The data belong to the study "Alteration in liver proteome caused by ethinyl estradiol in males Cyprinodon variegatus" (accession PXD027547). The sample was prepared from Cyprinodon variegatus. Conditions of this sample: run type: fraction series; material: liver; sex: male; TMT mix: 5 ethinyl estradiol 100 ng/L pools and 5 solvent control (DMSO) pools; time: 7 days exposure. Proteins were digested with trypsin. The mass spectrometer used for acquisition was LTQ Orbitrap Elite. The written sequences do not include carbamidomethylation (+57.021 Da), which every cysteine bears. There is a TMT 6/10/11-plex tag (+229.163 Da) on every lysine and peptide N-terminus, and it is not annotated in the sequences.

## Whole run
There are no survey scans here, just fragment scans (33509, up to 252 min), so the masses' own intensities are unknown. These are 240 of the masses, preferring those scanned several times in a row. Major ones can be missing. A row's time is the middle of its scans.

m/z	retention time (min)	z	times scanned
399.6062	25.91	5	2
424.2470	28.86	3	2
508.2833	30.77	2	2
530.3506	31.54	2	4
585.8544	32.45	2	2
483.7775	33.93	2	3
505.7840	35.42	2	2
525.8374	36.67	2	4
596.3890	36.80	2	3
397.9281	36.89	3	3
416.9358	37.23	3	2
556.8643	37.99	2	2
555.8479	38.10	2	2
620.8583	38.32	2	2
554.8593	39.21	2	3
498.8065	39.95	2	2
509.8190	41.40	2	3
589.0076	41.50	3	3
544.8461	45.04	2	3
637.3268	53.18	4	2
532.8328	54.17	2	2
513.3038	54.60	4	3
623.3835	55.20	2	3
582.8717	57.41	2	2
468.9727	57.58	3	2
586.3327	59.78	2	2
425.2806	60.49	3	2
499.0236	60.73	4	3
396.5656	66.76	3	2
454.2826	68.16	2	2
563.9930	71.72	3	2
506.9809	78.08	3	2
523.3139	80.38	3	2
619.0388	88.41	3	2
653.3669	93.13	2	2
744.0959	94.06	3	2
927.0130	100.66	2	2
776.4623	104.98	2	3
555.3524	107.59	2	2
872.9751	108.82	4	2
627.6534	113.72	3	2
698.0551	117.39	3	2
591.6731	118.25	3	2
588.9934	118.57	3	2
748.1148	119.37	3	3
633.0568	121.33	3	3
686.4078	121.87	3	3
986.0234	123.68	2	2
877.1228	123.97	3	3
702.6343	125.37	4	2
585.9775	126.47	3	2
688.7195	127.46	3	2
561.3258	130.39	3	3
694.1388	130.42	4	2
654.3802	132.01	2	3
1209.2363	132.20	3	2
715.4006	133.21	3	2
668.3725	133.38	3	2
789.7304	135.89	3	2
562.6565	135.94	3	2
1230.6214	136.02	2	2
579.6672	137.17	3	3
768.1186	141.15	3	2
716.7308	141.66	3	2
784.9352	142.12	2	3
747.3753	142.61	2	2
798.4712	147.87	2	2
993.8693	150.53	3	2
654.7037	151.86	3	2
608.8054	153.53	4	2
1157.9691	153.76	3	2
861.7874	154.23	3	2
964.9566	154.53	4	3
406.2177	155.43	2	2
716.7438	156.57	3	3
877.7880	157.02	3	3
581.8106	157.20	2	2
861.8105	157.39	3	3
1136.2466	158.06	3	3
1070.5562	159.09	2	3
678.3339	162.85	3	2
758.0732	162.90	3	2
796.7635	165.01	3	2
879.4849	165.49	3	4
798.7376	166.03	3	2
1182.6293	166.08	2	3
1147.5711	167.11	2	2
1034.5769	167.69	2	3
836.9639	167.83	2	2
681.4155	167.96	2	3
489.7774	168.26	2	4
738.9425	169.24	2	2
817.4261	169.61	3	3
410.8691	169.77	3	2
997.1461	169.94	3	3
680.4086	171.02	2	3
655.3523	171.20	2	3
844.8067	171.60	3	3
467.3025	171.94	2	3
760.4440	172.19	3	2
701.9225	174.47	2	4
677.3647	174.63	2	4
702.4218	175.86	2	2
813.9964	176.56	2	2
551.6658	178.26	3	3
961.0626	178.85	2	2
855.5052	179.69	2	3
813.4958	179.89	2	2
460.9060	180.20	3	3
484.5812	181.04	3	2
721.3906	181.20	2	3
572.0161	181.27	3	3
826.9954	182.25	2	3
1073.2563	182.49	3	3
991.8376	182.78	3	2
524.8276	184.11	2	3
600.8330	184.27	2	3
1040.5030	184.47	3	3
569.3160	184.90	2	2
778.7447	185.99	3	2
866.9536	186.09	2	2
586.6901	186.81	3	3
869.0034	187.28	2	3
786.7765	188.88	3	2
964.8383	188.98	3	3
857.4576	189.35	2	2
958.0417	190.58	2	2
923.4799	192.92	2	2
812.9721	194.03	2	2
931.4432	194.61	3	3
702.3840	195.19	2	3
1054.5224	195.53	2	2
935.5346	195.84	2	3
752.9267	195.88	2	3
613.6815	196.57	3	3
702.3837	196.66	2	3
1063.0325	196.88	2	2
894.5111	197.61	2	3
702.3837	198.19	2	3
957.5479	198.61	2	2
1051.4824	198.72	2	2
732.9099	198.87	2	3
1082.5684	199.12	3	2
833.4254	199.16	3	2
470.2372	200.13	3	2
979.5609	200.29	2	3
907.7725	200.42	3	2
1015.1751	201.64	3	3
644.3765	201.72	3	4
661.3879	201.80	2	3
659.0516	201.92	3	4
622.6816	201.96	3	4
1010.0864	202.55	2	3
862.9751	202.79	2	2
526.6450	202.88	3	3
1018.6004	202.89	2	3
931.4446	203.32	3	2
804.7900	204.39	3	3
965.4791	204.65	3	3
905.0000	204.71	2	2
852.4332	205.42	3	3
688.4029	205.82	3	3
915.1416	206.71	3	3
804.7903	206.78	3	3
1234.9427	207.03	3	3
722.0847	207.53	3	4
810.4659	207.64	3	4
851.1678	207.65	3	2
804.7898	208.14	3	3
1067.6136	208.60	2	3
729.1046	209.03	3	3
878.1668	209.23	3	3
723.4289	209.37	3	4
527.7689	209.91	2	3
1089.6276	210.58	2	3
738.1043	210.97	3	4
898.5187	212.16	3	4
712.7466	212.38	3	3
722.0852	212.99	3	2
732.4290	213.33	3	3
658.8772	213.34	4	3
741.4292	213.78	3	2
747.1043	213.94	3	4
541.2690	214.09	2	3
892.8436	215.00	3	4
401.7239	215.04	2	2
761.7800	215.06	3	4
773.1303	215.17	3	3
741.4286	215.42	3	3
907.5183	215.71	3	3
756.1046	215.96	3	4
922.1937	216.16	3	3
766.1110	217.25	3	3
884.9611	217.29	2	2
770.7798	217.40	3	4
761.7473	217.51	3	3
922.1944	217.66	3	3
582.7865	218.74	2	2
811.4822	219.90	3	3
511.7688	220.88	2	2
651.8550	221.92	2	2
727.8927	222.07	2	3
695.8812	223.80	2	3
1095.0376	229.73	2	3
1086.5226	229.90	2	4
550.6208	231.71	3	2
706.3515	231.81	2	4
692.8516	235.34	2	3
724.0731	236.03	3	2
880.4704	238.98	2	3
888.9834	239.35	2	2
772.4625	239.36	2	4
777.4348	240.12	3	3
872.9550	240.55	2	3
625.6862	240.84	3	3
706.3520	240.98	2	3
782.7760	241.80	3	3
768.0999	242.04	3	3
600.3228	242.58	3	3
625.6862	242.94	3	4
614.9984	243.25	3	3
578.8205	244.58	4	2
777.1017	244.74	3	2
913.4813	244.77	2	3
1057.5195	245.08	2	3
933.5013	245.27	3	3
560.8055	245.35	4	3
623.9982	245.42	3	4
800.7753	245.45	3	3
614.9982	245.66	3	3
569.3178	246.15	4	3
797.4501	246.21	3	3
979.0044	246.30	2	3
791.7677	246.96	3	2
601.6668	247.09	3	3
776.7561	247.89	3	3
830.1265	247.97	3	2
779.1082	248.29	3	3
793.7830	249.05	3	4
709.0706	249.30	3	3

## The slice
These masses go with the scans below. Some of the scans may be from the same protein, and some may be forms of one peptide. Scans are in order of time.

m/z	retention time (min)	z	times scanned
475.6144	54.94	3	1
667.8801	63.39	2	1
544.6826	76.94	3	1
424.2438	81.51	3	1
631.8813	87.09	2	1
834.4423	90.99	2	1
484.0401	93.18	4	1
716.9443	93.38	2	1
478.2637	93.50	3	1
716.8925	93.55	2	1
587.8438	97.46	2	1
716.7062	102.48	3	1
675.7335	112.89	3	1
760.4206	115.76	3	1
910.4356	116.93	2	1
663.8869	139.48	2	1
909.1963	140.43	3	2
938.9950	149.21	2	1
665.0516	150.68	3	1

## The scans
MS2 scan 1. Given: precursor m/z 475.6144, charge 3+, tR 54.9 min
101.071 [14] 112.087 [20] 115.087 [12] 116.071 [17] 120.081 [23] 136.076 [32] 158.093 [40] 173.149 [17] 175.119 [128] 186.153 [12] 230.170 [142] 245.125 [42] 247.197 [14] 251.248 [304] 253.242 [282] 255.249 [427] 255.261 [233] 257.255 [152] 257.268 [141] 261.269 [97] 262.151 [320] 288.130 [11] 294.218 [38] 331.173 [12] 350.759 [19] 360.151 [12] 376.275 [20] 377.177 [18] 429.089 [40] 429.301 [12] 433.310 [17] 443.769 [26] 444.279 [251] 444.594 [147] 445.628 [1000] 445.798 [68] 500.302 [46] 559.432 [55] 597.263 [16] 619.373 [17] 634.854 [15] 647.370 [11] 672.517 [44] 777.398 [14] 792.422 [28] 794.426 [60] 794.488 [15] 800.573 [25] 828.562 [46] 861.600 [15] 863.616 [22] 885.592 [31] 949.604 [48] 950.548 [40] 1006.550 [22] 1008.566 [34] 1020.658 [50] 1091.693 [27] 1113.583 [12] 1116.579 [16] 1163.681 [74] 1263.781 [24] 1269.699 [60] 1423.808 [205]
Peptide: KLQGYN[Deamidated]SR
Confidence: very strong, 99%
Protein: Glutathione S-transferase rho (A0A3Q2D2X7)
Assigned peaks:
y1: 175.119
y2: 262.151
y3: 377.177
y5: 597.263
b1^2: 294.218
b2^2: 350.759
b3: 828.562
b4: 885.592
b6: 1163.681
y1-17: 158.093
y2-17: 245.125
y3-17: 360.151
a1: 559.432
a2: 672.517
a3: 800.573
Q immonium: 101.071
R-17 immonium: 112.087
Y immonium: 136.076
whole tag: 230.170

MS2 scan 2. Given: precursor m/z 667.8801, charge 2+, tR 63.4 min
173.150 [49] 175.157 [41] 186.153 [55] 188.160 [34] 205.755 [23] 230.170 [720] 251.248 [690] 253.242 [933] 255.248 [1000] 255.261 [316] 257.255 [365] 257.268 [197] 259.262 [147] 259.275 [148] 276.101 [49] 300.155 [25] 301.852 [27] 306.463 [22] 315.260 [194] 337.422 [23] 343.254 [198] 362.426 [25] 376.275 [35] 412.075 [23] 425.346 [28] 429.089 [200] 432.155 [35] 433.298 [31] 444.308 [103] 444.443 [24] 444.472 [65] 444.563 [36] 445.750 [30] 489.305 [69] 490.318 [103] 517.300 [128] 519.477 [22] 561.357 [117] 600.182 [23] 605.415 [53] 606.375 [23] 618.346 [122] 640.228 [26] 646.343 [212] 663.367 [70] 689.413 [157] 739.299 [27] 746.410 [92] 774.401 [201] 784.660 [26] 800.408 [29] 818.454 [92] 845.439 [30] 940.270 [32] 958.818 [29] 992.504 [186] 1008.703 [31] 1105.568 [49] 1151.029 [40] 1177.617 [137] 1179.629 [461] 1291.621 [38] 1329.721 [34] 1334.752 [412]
Peptide: unidentified

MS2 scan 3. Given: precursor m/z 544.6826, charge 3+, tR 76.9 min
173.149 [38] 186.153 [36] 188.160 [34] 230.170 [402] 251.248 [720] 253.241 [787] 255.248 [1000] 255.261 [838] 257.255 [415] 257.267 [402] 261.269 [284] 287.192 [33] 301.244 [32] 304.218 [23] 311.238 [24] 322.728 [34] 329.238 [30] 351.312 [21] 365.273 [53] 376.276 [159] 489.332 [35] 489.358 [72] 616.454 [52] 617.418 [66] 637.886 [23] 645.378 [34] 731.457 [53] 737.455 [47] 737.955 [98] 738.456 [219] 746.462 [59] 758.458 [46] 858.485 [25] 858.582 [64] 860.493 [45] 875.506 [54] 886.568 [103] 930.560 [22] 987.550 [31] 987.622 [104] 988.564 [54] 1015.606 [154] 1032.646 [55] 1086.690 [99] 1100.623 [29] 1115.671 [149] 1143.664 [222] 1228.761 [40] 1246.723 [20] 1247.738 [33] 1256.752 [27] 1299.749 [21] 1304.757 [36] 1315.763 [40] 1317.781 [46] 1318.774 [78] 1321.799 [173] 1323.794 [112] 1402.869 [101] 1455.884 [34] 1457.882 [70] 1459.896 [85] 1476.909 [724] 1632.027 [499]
Peptide: GKLEEQLK
Confidence: strong, 90%
Protein: GrpE protein homolog (A0A3Q2D0Z2)
Assigned peaks:
y1: 376.276
y2: 489.358
y3: 617.418
y4: 746.462
y5: 875.506
b1: 287.192
b2^2: 322.728
b4: 886.568
b5: 1015.606
b6: 1143.664
b7: 1256.752
y5-17: 858.485
a2: 616.454
a4: 858.582
a5: 987.622
a7: 1228.761
precursor: 1632.027
whole tag: 230.170

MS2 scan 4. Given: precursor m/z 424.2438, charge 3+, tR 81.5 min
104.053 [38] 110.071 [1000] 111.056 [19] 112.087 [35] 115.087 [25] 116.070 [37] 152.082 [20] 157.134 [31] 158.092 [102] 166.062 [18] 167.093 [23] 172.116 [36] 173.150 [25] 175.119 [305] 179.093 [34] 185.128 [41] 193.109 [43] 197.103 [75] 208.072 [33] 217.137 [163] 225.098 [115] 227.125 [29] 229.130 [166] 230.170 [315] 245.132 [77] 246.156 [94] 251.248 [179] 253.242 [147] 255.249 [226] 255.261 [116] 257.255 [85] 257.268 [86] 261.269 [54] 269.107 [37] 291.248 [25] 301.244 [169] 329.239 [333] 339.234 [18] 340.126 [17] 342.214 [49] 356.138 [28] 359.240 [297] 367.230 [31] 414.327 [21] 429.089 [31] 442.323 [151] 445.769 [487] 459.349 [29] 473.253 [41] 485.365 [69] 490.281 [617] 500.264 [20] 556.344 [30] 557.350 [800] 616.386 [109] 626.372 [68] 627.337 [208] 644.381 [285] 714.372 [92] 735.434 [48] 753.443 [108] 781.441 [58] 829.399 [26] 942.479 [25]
Peptide: VLDSHMLAR
Confidence: very strong, 99%
Protein: cholesterol 7-desaturase (A0A3Q2ECS1)
Assigned peaks:
y1: 175.119
y2: 246.156
y3: 359.240
y4: 490.281
y5: 627.337
y6: 714.372
y7: 829.399
y8: 942.479
b1: 329.239
b2: 442.323
b3: 557.350
b4: 644.381
b5: 781.441
y1-17: 158.092
y2-17: 229.130
y3-17: 342.214
y4-17: 473.253
b4-18: 626.372
a1: 301.244
a2: 414.327
a4: 616.386
a5: 753.443
int. LA-28: 157.134
int. LA: 185.128
int. SH-28: 197.103
int. ML-28: 217.137
int. SH: 225.098
int. ML: 245.132
int. HM: 269.107
int. DSH: 340.126
int. SHM: 356.138
M immonium: 104.053
H immonium: 110.071
R-17 immonium: 112.087
whole tag: 230.170

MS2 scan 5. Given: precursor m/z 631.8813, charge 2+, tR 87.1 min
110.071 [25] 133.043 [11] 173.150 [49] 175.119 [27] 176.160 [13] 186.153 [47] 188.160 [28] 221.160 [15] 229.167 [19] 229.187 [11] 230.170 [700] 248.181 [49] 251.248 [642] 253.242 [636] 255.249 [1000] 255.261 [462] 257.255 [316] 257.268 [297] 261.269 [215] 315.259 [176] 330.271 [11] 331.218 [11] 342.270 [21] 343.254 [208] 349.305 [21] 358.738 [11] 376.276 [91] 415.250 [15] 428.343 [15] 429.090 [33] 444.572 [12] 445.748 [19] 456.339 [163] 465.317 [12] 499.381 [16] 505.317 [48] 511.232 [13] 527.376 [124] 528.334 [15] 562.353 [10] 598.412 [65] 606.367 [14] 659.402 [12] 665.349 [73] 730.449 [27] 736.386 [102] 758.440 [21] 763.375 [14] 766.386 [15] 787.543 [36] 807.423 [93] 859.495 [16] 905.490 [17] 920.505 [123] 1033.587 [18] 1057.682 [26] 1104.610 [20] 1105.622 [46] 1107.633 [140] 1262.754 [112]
Peptide: ILAACEK
Confidence: very strong, 99%
Protein: Coatomer subunit alpha (A0A3Q2DRP1)
Assigned peaks:
y1: 376.276
y2: 505.317
y3: 665.349
y4: 736.386
y5: 807.423
y6: 920.505
b1: 343.254
b2: 456.339
b3: 527.376
b4: 598.412
b5: 758.440
a1: 315.259
a2: 428.343
a3: 499.381
a5: 730.449
precursor: 1262.754
C(cam) immonium: 133.043
whole tag: 230.170

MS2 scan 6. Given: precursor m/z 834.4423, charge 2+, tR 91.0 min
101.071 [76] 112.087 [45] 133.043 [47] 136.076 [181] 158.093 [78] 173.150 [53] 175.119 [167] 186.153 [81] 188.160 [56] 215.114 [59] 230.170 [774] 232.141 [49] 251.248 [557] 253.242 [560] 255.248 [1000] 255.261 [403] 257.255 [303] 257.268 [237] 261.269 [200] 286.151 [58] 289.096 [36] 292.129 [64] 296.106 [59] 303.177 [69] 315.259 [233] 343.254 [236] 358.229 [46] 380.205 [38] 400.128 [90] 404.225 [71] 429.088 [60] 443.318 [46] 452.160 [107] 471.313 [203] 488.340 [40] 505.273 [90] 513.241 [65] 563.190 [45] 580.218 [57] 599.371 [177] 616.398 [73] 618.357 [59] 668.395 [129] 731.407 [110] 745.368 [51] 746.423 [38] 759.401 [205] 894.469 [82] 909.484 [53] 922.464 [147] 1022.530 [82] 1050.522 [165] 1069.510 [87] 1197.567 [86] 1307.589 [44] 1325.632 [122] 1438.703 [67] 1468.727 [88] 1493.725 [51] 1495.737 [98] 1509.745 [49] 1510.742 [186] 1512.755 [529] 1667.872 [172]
Peptide: LQQCYQLTTAGR
Confidence: very strong, 99%
Protein: Coatomer subunit alpha (A0A3Q2DRP1)
Assigned peaks:
y1: 175.119
y2: 232.141
y3: 303.177
y4: 404.225
y5: 505.273
y6: 618.357
y7: 746.423
y8: 909.484
y9: 1069.510
y10: 1197.567
y11: 1325.632
b1: 343.254
b2: 471.313
b3: 599.371
b4: 759.401
b5: 922.464
b6: 1050.522
y1-17: 158.093
y2-17: 215.114
y3-17: 286.151
a1: 315.259
a2: 443.318
a4: 731.407
a5: 894.469
a6: 1022.530
precursor: 1667.872
int. QCY: 452.160
int. QQCY: 580.218
Q immonium: 101.071
R-17 immonium: 112.087
C(cam) immonium: 133.043
Y immonium: 136.076
whole tag: 230.170

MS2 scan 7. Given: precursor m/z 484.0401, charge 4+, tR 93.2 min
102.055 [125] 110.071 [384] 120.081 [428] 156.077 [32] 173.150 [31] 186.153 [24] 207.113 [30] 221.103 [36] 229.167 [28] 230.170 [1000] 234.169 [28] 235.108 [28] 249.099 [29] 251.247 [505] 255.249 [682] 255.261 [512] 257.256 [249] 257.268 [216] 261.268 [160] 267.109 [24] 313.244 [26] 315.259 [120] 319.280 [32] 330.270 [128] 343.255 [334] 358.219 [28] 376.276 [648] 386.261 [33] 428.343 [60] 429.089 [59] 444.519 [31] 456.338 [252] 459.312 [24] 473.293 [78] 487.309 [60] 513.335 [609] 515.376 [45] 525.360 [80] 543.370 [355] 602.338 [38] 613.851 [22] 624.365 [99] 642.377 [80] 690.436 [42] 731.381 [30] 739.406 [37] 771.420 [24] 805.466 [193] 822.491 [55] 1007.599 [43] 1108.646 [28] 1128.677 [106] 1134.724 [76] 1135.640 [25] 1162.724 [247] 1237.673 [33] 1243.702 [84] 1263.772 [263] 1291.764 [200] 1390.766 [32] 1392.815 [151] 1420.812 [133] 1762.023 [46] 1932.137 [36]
Peptide: LLSFDKEEHK
Confidence: very strong, 99%
Protein: Glutathione S-transferase rho (A0A3Q2D2X7)
Assigned peaks:
y1: 376.276
y2: 513.335
y3: 642.377
y4: 771.420
y5: 1128.677
y6: 1243.702
y7: 1390.766
y8^2: 739.406
b1: 343.255
b2: 456.338
b3: 543.370
b4: 690.436
b5: 805.466
b6: 1162.724
b7: 1291.764
b8: 1420.812
y3-18: 624.365
b3-18: 525.360
a1: 315.259
a2: 428.343
a3: 515.376
a6: 1134.724
a7: 1263.772
a8: 1392.815
int. SF-28: 207.113
int. SF: 235.108
int. EH-18: 249.099
int. EH: 267.109
int. KE-28: 459.312
int. DK: 473.293
int. KE: 487.309
int. DKE: 602.338
int. DKEE: 731.381
E immonium: 102.055
H immonium: 110.071
F immonium: 120.081
whole tag: 230.170

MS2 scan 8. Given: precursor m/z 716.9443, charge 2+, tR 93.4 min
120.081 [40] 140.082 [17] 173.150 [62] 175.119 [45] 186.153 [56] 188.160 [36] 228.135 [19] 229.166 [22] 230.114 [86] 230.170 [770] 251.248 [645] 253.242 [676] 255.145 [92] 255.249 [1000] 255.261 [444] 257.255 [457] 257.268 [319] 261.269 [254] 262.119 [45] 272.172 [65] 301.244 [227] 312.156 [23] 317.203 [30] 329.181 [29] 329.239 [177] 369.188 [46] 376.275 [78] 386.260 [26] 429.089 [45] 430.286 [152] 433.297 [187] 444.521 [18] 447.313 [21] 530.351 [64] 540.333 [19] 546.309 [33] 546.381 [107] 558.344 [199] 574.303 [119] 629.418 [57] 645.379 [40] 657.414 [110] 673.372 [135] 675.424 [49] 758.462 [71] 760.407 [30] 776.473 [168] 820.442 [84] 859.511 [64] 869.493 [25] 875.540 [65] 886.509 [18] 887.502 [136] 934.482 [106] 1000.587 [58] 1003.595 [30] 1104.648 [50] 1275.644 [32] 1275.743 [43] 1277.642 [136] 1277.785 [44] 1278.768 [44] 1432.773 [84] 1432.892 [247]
Peptide: VTQVTEIGK
Confidence: very strong, 99%
Protein: Coatomer subunit alpha (A0A3Q2DRP1)
Assigned peaks:
y1: 376.275
y2: 433.297
y3: 546.381
y4: 675.424
y5: 776.473
y6: 875.540
y7: 1003.595
y8: 1104.648
b1: 329.239
b2: 430.286
b3: 558.344
b4: 657.414
b5: 758.462
b6: 887.502
b7: 1000.587
b3-18: 540.333
b6-18: 869.493
a1: 301.244
a3: 530.351
a4: 629.418
a6: 859.511
int. TQV: 329.181
whole tag: 230.170
Likely co-fragmented peptide: SQEVFNINPR, charge 2, m/z 716.89; its peaks: y1 175.119, y2 272.172, b3 574.303, b4 673.372, y6 760.407, b5 820.442, b6 934.482

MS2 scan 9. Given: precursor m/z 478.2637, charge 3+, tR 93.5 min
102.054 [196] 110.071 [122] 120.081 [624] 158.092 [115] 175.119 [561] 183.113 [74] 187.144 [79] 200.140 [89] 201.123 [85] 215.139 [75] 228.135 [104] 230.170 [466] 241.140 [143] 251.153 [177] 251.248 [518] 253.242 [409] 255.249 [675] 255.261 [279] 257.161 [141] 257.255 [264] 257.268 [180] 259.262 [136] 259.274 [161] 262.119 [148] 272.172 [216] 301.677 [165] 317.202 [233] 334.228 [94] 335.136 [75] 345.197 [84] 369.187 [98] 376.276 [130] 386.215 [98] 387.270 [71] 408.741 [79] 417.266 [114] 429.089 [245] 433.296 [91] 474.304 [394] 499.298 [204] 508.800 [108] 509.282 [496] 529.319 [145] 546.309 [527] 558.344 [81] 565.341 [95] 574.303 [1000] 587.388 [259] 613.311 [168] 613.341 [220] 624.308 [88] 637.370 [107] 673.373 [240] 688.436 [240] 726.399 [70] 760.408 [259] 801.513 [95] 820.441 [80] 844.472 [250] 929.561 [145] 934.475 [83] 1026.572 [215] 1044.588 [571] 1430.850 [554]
Peptide: SQEVFNINPR
Confidence: very strong, 99%
Protein: Glutathione S-transferase rho (A0A3Q2D2X7)
Assigned peaks:
y1: 175.119
y2: 272.172
y3: 386.215
y4: 499.298
y5: 613.341
y6: 760.408
b1: 317.202
b3: 574.303
b4: 673.373
b5: 820.441
b6: 934.475
y1-17: 158.092
y3-17: 369.187
a2: 417.266
a3: 546.309
E immonium: 102.054
F immonium: 120.081
whole tag: 230.170

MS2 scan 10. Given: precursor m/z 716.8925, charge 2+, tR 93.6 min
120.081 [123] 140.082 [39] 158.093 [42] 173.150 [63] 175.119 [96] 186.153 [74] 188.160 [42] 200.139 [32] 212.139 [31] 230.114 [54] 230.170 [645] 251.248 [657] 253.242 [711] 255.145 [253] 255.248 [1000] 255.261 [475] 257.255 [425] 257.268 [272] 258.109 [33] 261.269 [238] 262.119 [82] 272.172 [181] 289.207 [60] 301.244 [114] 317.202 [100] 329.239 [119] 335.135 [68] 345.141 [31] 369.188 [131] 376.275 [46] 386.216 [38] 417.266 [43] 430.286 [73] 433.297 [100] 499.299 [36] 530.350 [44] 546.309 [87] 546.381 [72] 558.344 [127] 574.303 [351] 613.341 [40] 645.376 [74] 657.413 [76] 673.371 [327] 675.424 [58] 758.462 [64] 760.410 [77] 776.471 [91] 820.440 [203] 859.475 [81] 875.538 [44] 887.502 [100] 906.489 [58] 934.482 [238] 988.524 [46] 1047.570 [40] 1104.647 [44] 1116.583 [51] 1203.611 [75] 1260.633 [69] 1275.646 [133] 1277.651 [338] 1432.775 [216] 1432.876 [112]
Same neutral mass as scan 9, at another charge and at about the same time. The peaks in common include that scan's b5, b6, y1, y2, y3, y4, y5 and y6.
Peptide: SQEVFNINPR
Confidence: very strong, 99%
Protein: Glutathione S-transferase rho (A0A3Q2D2X7)
Assigned peaks:
y1: 175.119
y2: 272.172
y3: 386.216
y4: 499.299
y5: 613.341
y6: 760.410
y7: 859.475
y8: 988.524
y9: 1116.583
b1: 317.202
b3: 574.303
b4: 673.371
b5: 820.440
b6: 934.482
b7: 1047.570
y1-17: 158.093
y2-17: 255.145
y3-17: 369.188
a1: 289.207
a2: 417.266
a3: 546.309
a4: 645.376
a6: 906.489
precursor: 1432.775
F immonium: 120.081
whole tag: 230.170
Likely co-fragmented peptide: VTQVTEIGK, charge 2, m/z 716.94; its peaks: y1 376.275, b2 430.286, y2 433.297, y3 546.381, b3 558.344, b4 657.413, y4 675.424, b5 758.462, y5 776.471, y6 875.538, b6 887.502, y8 1104.647

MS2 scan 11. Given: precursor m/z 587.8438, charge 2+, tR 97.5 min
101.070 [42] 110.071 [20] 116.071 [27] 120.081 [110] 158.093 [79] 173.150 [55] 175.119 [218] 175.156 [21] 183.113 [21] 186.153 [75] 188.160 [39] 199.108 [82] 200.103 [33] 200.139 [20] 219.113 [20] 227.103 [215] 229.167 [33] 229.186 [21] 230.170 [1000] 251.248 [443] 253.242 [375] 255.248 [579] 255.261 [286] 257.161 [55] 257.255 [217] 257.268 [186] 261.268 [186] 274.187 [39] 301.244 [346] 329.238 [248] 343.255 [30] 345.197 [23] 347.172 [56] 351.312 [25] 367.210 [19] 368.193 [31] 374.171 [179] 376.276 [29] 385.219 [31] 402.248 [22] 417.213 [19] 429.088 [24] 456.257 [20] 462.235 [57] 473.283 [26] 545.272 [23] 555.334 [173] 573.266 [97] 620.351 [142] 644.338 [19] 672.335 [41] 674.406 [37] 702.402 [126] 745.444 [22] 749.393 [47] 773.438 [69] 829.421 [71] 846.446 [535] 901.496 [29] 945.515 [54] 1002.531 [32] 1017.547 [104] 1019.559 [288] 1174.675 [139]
Peptide: VPEFAQVR
Confidence: very strong, 99%
Protein: cholesterol 7-desaturase (A0A3Q2ECS1)
Assigned peaks:
y1: 175.119
y2: 274.187
y3: 402.248
y4: 473.283
y5: 620.351
y6: 749.393
y7: 846.446
b1: 329.238
b3: 555.334
b4: 702.402
b5: 773.438
b6: 901.496
y1-17: 158.093
y2-17: 257.161
y3-17: 385.219
y4-17: 456.257
y7-17: 829.421
a1: 301.244
a4: 674.406
a5: 745.444
precursor: 1174.675
int. FAQ: 347.172
int. PEF: 374.171
int. PEFAQ: 573.266
int. PEFAQV: 672.335
Q immonium: 101.070
F immonium: 120.081
whole tag: 230.170

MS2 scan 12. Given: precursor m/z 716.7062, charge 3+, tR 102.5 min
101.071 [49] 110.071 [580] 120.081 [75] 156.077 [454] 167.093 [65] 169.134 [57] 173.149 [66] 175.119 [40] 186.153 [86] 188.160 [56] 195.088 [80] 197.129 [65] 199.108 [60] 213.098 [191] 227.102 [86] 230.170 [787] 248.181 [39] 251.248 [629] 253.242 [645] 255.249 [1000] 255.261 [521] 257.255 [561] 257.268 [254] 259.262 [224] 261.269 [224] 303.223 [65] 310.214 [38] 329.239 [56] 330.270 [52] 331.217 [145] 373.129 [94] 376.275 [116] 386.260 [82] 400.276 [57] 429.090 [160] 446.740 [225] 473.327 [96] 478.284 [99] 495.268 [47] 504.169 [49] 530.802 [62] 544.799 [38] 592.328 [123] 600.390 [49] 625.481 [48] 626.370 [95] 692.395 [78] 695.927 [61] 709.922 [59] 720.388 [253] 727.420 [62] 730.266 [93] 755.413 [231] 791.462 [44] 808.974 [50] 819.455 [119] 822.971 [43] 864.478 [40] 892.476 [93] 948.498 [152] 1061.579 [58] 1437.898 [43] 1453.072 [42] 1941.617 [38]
Peptide: TFNQVEIKPEMCGH
Confidence: very strong, 99%
Protein: 40S ribosomal protein S15 (A0A3Q2EC56)
Assigned peaks:
y1: 156.077
y2: 213.098
y3: 373.129
y4: 504.169
y6: 730.266
b1: 331.217
b2: 478.284
b3: 592.328
b4: 720.388
b5: 819.455
b6: 948.498
b7: 1061.579
b8^2: 709.922
b10^2: 822.971
y2-18: 195.088
a1: 303.223
a4: 692.395
a5: 791.462
int. EIK: 600.390
Q immonium: 101.071
H immonium: 110.071
F immonium: 120.081
whole tag: 230.170

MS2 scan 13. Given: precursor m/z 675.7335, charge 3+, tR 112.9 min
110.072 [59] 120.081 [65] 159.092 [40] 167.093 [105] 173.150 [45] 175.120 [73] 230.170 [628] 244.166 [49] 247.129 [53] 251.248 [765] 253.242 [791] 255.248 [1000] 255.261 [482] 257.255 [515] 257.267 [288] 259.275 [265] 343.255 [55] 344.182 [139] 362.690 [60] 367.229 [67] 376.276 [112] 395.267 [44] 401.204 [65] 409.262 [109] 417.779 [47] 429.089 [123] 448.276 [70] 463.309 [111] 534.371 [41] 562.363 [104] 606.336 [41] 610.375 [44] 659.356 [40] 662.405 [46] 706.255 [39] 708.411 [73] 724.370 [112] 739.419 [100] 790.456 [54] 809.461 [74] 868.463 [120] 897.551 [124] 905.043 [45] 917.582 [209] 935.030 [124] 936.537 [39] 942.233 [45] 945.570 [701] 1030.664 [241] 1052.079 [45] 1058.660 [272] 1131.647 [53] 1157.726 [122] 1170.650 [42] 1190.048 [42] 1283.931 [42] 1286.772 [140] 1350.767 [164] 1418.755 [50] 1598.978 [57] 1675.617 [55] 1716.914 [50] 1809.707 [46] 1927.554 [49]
Peptide: TKEQIVEEFSK
Confidence: very strong, 99%
Protein: Synaptotagmin binding, cytoplasmic RNA interacting protein (A0A3Q2E3C2)
Assigned peaks:
y1: 376.276
y2: 463.309
y3: 610.375
y4: 739.419
y5: 868.463
b3^2: 409.262
b4: 945.570
b5: 1058.660
b6: 1157.726
b7: 1286.772
b8^2: 708.411
a4: 917.582
a5: 1030.664
F immonium: 120.081
whole tag: 230.170

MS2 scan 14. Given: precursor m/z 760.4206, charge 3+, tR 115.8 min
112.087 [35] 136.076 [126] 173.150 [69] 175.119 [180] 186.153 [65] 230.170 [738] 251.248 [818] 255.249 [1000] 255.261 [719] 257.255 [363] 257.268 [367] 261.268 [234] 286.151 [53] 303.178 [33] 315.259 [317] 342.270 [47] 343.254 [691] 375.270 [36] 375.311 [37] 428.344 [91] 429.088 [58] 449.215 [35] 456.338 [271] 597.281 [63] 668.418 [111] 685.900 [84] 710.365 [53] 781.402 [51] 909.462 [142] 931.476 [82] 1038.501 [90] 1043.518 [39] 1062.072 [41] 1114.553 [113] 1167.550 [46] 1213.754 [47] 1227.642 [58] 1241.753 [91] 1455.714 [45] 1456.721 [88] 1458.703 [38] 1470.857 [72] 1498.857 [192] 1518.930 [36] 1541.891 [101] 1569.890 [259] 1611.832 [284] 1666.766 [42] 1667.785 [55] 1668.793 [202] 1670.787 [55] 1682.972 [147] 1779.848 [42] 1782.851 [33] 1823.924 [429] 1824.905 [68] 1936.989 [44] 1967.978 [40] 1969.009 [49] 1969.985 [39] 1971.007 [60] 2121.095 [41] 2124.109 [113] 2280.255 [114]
Peptide: LIPDSKEEQALMYQR
Confidence: very strong, 99%
Protein: Glutathione S-transferase rho (A0A3Q2D2X7)
Assigned peaks:
y1: 175.119
y2: 303.178
y4: 597.281
y5: 710.365
y6: 781.402
y7: 909.462
y8: 1038.501
y9: 1167.550
y11: 1611.832
y13: 1823.924
y14: 1936.989
b1: 343.254
b2: 456.338
b4: 668.418
b7: 1241.753
b8^2: 685.900
b9: 1498.857
b10: 1569.890
b11: 1682.972
y2-17: 286.151
y3-17: 449.215
a1: 315.259
a2: 428.344
a7: 1213.754
a9: 1470.857
a10: 1541.891
R-17 immonium: 112.087
Y immonium: 136.076
whole tag: 230.170

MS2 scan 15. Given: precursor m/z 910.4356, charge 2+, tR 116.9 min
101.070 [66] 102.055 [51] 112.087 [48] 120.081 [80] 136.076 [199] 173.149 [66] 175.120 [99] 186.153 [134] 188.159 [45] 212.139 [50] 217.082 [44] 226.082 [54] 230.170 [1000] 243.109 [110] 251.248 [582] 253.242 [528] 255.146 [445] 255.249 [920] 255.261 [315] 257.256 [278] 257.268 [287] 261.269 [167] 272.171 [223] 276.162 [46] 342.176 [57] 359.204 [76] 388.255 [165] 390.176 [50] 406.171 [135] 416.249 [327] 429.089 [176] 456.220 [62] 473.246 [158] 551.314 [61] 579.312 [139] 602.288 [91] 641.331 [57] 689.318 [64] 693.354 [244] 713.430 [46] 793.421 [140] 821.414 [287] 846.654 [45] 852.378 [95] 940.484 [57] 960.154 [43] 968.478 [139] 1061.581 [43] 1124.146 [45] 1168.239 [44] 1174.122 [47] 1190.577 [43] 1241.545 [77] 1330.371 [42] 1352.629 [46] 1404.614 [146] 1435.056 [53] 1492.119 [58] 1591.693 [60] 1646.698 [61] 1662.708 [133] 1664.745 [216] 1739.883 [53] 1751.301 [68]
Peptide: WYNQFYSENSPR
Confidence: very strong, 99%
Protein: cholesterol 7-desaturase (A0A3Q2ECS1)
Assigned peaks:
y1: 175.120
y2: 272.171
y3: 359.204
y4: 473.246
y5: 602.288
y6: 689.318
y7: 852.378
y10: 1241.545
y11: 1404.614
b1: 416.249
b2: 579.312
b3: 693.354
b4: 821.414
b5: 968.478
y2-17: 255.146
y3-17: 342.176
y4-17: 456.220
a1: 388.255
a2: 551.314
a4: 793.421
a5: 940.484
int. NQF: 390.176
int. YNQ: 406.171
Q immonium: 101.070
E immonium: 102.055
R-17 immonium: 112.087
F immonium: 120.081
Y immonium: 136.076
whole tag: 230.170

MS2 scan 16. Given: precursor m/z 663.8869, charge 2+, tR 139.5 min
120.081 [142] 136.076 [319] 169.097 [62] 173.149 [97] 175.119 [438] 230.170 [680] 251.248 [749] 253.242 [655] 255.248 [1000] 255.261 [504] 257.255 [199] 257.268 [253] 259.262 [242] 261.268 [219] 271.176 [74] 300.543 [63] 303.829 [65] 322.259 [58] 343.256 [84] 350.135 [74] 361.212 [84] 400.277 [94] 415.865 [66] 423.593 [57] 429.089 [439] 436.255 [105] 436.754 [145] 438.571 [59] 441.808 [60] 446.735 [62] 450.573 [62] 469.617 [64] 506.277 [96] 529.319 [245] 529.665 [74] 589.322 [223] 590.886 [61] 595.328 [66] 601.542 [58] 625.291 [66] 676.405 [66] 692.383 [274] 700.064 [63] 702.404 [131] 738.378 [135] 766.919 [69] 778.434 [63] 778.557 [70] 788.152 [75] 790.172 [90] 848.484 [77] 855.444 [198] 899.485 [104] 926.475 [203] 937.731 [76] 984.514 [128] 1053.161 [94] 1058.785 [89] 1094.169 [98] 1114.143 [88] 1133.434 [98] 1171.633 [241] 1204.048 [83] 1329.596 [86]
Peptide: LGEYYALLR
Confidence: very strong, 99%
Protein: Glutathione S-transferase rho (A0A3Q2D2X7)
Assigned peaks:
y1: 175.119
y8: 984.514
b1: 343.256
b2: 400.277
b3: 529.319
b4: 692.383
b5: 855.444
b6: 926.475
y2-17: 271.176
Y immonium: 136.076
whole tag: 230.170

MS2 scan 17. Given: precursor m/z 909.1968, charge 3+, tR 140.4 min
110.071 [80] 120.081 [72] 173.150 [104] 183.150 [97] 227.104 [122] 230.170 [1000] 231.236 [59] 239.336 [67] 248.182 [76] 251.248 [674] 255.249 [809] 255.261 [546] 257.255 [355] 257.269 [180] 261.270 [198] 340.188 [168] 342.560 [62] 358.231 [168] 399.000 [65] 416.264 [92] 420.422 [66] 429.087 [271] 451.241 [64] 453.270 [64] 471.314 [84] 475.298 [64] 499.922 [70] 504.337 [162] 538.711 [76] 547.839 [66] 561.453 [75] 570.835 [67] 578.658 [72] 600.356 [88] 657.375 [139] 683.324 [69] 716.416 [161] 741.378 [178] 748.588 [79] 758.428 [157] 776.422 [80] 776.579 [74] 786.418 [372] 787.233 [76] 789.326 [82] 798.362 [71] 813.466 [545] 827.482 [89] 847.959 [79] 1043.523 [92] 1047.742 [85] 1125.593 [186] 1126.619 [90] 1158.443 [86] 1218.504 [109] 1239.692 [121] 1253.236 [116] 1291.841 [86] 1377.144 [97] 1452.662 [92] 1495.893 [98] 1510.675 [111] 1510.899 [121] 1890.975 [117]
Peptide: QLEGEPIEIVFAKPPDQK
Confidence: very strong, 99%
Protein: Synaptotagmin binding, cytoplasmic RNA interacting protein (A0A3Q2E3C2)
Assigned peaks:
y2: 504.337
y4: 716.416
y5: 813.466
b1: 358.231
b2: 471.314
b3: 600.356
b4: 657.375
b5: 786.418
b8: 1125.593
a5: 758.428
F immonium: 120.081
whole tag: 230.170

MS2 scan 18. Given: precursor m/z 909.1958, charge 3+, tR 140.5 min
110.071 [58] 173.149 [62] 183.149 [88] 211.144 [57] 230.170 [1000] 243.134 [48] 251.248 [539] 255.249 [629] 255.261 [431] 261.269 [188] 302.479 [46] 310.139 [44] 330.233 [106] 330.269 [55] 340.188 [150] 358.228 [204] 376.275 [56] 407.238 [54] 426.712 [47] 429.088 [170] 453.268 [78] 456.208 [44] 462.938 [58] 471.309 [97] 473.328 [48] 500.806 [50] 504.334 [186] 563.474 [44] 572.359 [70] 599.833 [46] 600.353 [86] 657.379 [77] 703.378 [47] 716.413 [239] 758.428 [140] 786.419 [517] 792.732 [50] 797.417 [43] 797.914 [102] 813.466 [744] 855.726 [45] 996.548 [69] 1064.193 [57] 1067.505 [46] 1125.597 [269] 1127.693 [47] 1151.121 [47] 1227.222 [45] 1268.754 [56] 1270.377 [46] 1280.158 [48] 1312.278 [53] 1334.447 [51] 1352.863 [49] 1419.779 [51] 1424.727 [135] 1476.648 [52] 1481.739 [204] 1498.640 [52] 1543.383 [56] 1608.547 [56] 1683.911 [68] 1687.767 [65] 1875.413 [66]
Same precursor as scan 17 and at about the same time. Recurring here: that scan's b2, b3, b4, b5, b8, y2, y4 and y5.
Peptide: QLEGEPIEIVFAKPPDQK
Confidence: very strong, 99%
Protein: Synaptotagmin binding, cytoplasmic RNA interacting protein (A0A3Q2E3C2)
Assigned peaks:
y1: 376.275
y2: 504.334
y4: 716.413
y5: 813.466
y5^2: 407.238
b1: 358.228
b2: 471.309
b3: 600.353
b4: 657.379
b5: 786.419
b7: 996.548
b8: 1125.597
a1: 330.233
a3: 572.359
a5: 758.428
int. PPD: 310.139
int. EPI: 340.188
int. PIEI: 453.268
whole tag: 230.170

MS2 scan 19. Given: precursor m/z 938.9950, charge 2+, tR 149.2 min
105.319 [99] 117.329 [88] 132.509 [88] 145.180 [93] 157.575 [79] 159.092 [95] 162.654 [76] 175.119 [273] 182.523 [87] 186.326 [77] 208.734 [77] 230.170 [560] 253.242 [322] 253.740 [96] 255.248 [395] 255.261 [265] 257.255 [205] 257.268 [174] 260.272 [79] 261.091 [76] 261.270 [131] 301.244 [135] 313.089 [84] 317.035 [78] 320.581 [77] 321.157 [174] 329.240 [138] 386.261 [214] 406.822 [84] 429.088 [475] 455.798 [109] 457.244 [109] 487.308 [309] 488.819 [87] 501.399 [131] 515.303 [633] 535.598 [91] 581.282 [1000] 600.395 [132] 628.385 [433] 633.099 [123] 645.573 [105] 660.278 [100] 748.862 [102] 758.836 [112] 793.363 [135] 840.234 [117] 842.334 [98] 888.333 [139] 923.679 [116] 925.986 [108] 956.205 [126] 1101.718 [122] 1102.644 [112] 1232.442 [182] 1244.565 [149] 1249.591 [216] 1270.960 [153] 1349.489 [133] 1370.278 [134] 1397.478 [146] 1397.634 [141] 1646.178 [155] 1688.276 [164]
Peptide: VGELPPVYPN[Deamidated]GWYR
Confidence: weak, 45%
Protein: cholesterol 7-desaturase (A0A3Q2ECS1), if the peptide is right
Assigned peaks:
y1: 175.119
y4: 581.282
y6: 793.363
y10: 1249.591
b1: 329.240
b2: 386.261
b3: 515.303
b4: 628.385
y2-17: 321.157
a1: 301.244
a3: 487.308
a4: 600.395
int. PPVY: 457.244
W immonium: 159.092
whole tag: 230.170

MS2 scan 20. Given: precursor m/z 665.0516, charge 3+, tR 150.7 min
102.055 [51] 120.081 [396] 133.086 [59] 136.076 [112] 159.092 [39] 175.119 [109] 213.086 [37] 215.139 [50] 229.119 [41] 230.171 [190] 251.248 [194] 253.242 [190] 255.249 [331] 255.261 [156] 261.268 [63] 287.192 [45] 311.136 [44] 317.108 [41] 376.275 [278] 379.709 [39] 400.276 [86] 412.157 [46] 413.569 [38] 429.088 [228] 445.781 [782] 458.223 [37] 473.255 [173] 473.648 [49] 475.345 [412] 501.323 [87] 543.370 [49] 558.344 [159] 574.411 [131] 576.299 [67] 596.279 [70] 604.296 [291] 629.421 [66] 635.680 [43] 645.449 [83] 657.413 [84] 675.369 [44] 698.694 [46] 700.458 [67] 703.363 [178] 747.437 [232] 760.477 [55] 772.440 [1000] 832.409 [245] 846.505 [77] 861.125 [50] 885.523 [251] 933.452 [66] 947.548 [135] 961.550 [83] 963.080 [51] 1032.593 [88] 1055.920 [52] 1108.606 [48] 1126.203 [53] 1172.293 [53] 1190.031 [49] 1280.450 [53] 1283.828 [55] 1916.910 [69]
Peptide: GITGVDLFGGSDAVVK
Confidence: very strong, 99%
Protein: Coatomer subunit alpha (A0A3Q2DRP1)
Assigned peaks:
y1: 376.275
y2: 475.345
y3: 574.411
y4: 645.449
y5: 760.477
y8: 961.550
b1: 287.192
b2: 400.276
b3: 501.323
b4: 558.344
b5: 657.413
b6: 772.440
b7: 885.523
b8: 1032.593
a5: 629.421
int. GGSD: 317.108
F immonium: 120.081
whole tag: 230.171
Likely co-fragmented peptide: GGEMVETLTVGSTTLIR, charge 3, m/z 665.03; its peaks: y1 175.119, b3 473.255, b4 604.296, b5 703.363, y7 747.437, b6 832.409, y8 846.505, b7 933.452, y9 947.548

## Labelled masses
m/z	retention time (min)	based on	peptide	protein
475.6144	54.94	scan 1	KLQGYN[Deamidated]SR	Glutathione S-transferase rho (A0A3Q2D2X7)
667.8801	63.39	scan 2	no label	-
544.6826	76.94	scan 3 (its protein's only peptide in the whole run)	GKLEEQLK	GrpE protein homolog (A0A3Q2D0Z2) (rests on one peptide)
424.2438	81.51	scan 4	VLDSHMLAR	cholesterol 7-desaturase (A0A3Q2ECS1)
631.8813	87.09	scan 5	ILAACEK	Coatomer subunit alpha (A0A3Q2DRP1)
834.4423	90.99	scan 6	LQQCYQLTTAGR	Coatomer subunit alpha (A0A3Q2DRP1)
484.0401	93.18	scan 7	LLSFDKEEHK	Glutathione S-transferase rho (A0A3Q2D2X7)
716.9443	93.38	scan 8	VTQVTEIGK	Coatomer subunit alpha (A0A3Q2DRP1)
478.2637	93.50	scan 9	SQEVFNINPR	Glutathione S-transferase rho (A0A3Q2D2X7)
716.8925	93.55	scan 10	SQEVFNINPR	Glutathione S-transferase rho (A0A3Q2D2X7)
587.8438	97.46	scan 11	VPEFAQVR	cholesterol 7-desaturase (A0A3Q2ECS1)
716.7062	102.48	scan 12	TFNQVEIKPEMCGH	40S ribosomal protein S15 (A0A3Q2EC56)
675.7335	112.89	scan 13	TKEQIVEEFSK	Synaptotagmin binding, cytoplasmic RNA interacting protein (A0A3Q2E3C2)
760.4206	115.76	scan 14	LIPDSKEEQALMYQR	Glutathione S-transferase rho (A0A3Q2D2X7)
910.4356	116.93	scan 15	WYNQFYSENSPR	cholesterol 7-desaturase (A0A3Q2ECS1)
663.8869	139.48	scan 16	LGEYYALLR	Glutathione S-transferase rho (A0A3Q2D2X7)
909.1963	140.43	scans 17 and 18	QLEGEPIEIVFAKPPDQK	Synaptotagmin binding, cytoplasmic RNA interacting protein (A0A3Q2E3C2)
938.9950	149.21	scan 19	VGELPPVYPN[Deamidated]GWYR (only a guess)	cholesterol 7-desaturase (A0A3Q2ECS1), if the peptide is right
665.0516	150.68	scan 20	GITGVDLFGGSDAVVK	Coatomer subunit alpha (A0A3Q2DRP1)

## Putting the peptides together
- Scans 1, 7, 9, 10, 14 and 16: 5 peptides of Glutathione S-transferase rho (A0A3Q2D2X7). These scans cover residues 27-54, 88-102 and 192-200 of its 226 residues.
- Scans 4, 11 and 15: 3 peptides of cholesterol 7-desaturase (A0A3Q2ECS1). These scans cover residues 111-119, 192-199 and 424-435 of its 445 residues. Scan 19 may belong here too.
- Scans 5, 6, 8 and 20: 4 peptides of Coatomer subunit alpha (A0A3Q2DRP1). These scans cover residues 183-198, 1008-1019, 1142-1148 and 1201-1209 of its 1222 residues.
- Scans 13, 17 and 18: 2 peptides of Synaptotagmin binding, cytoplasmic RNA interacting protein (A0A3Q2E3C2). These scans cover residues 255-265 and 395-412 of its 632 residues.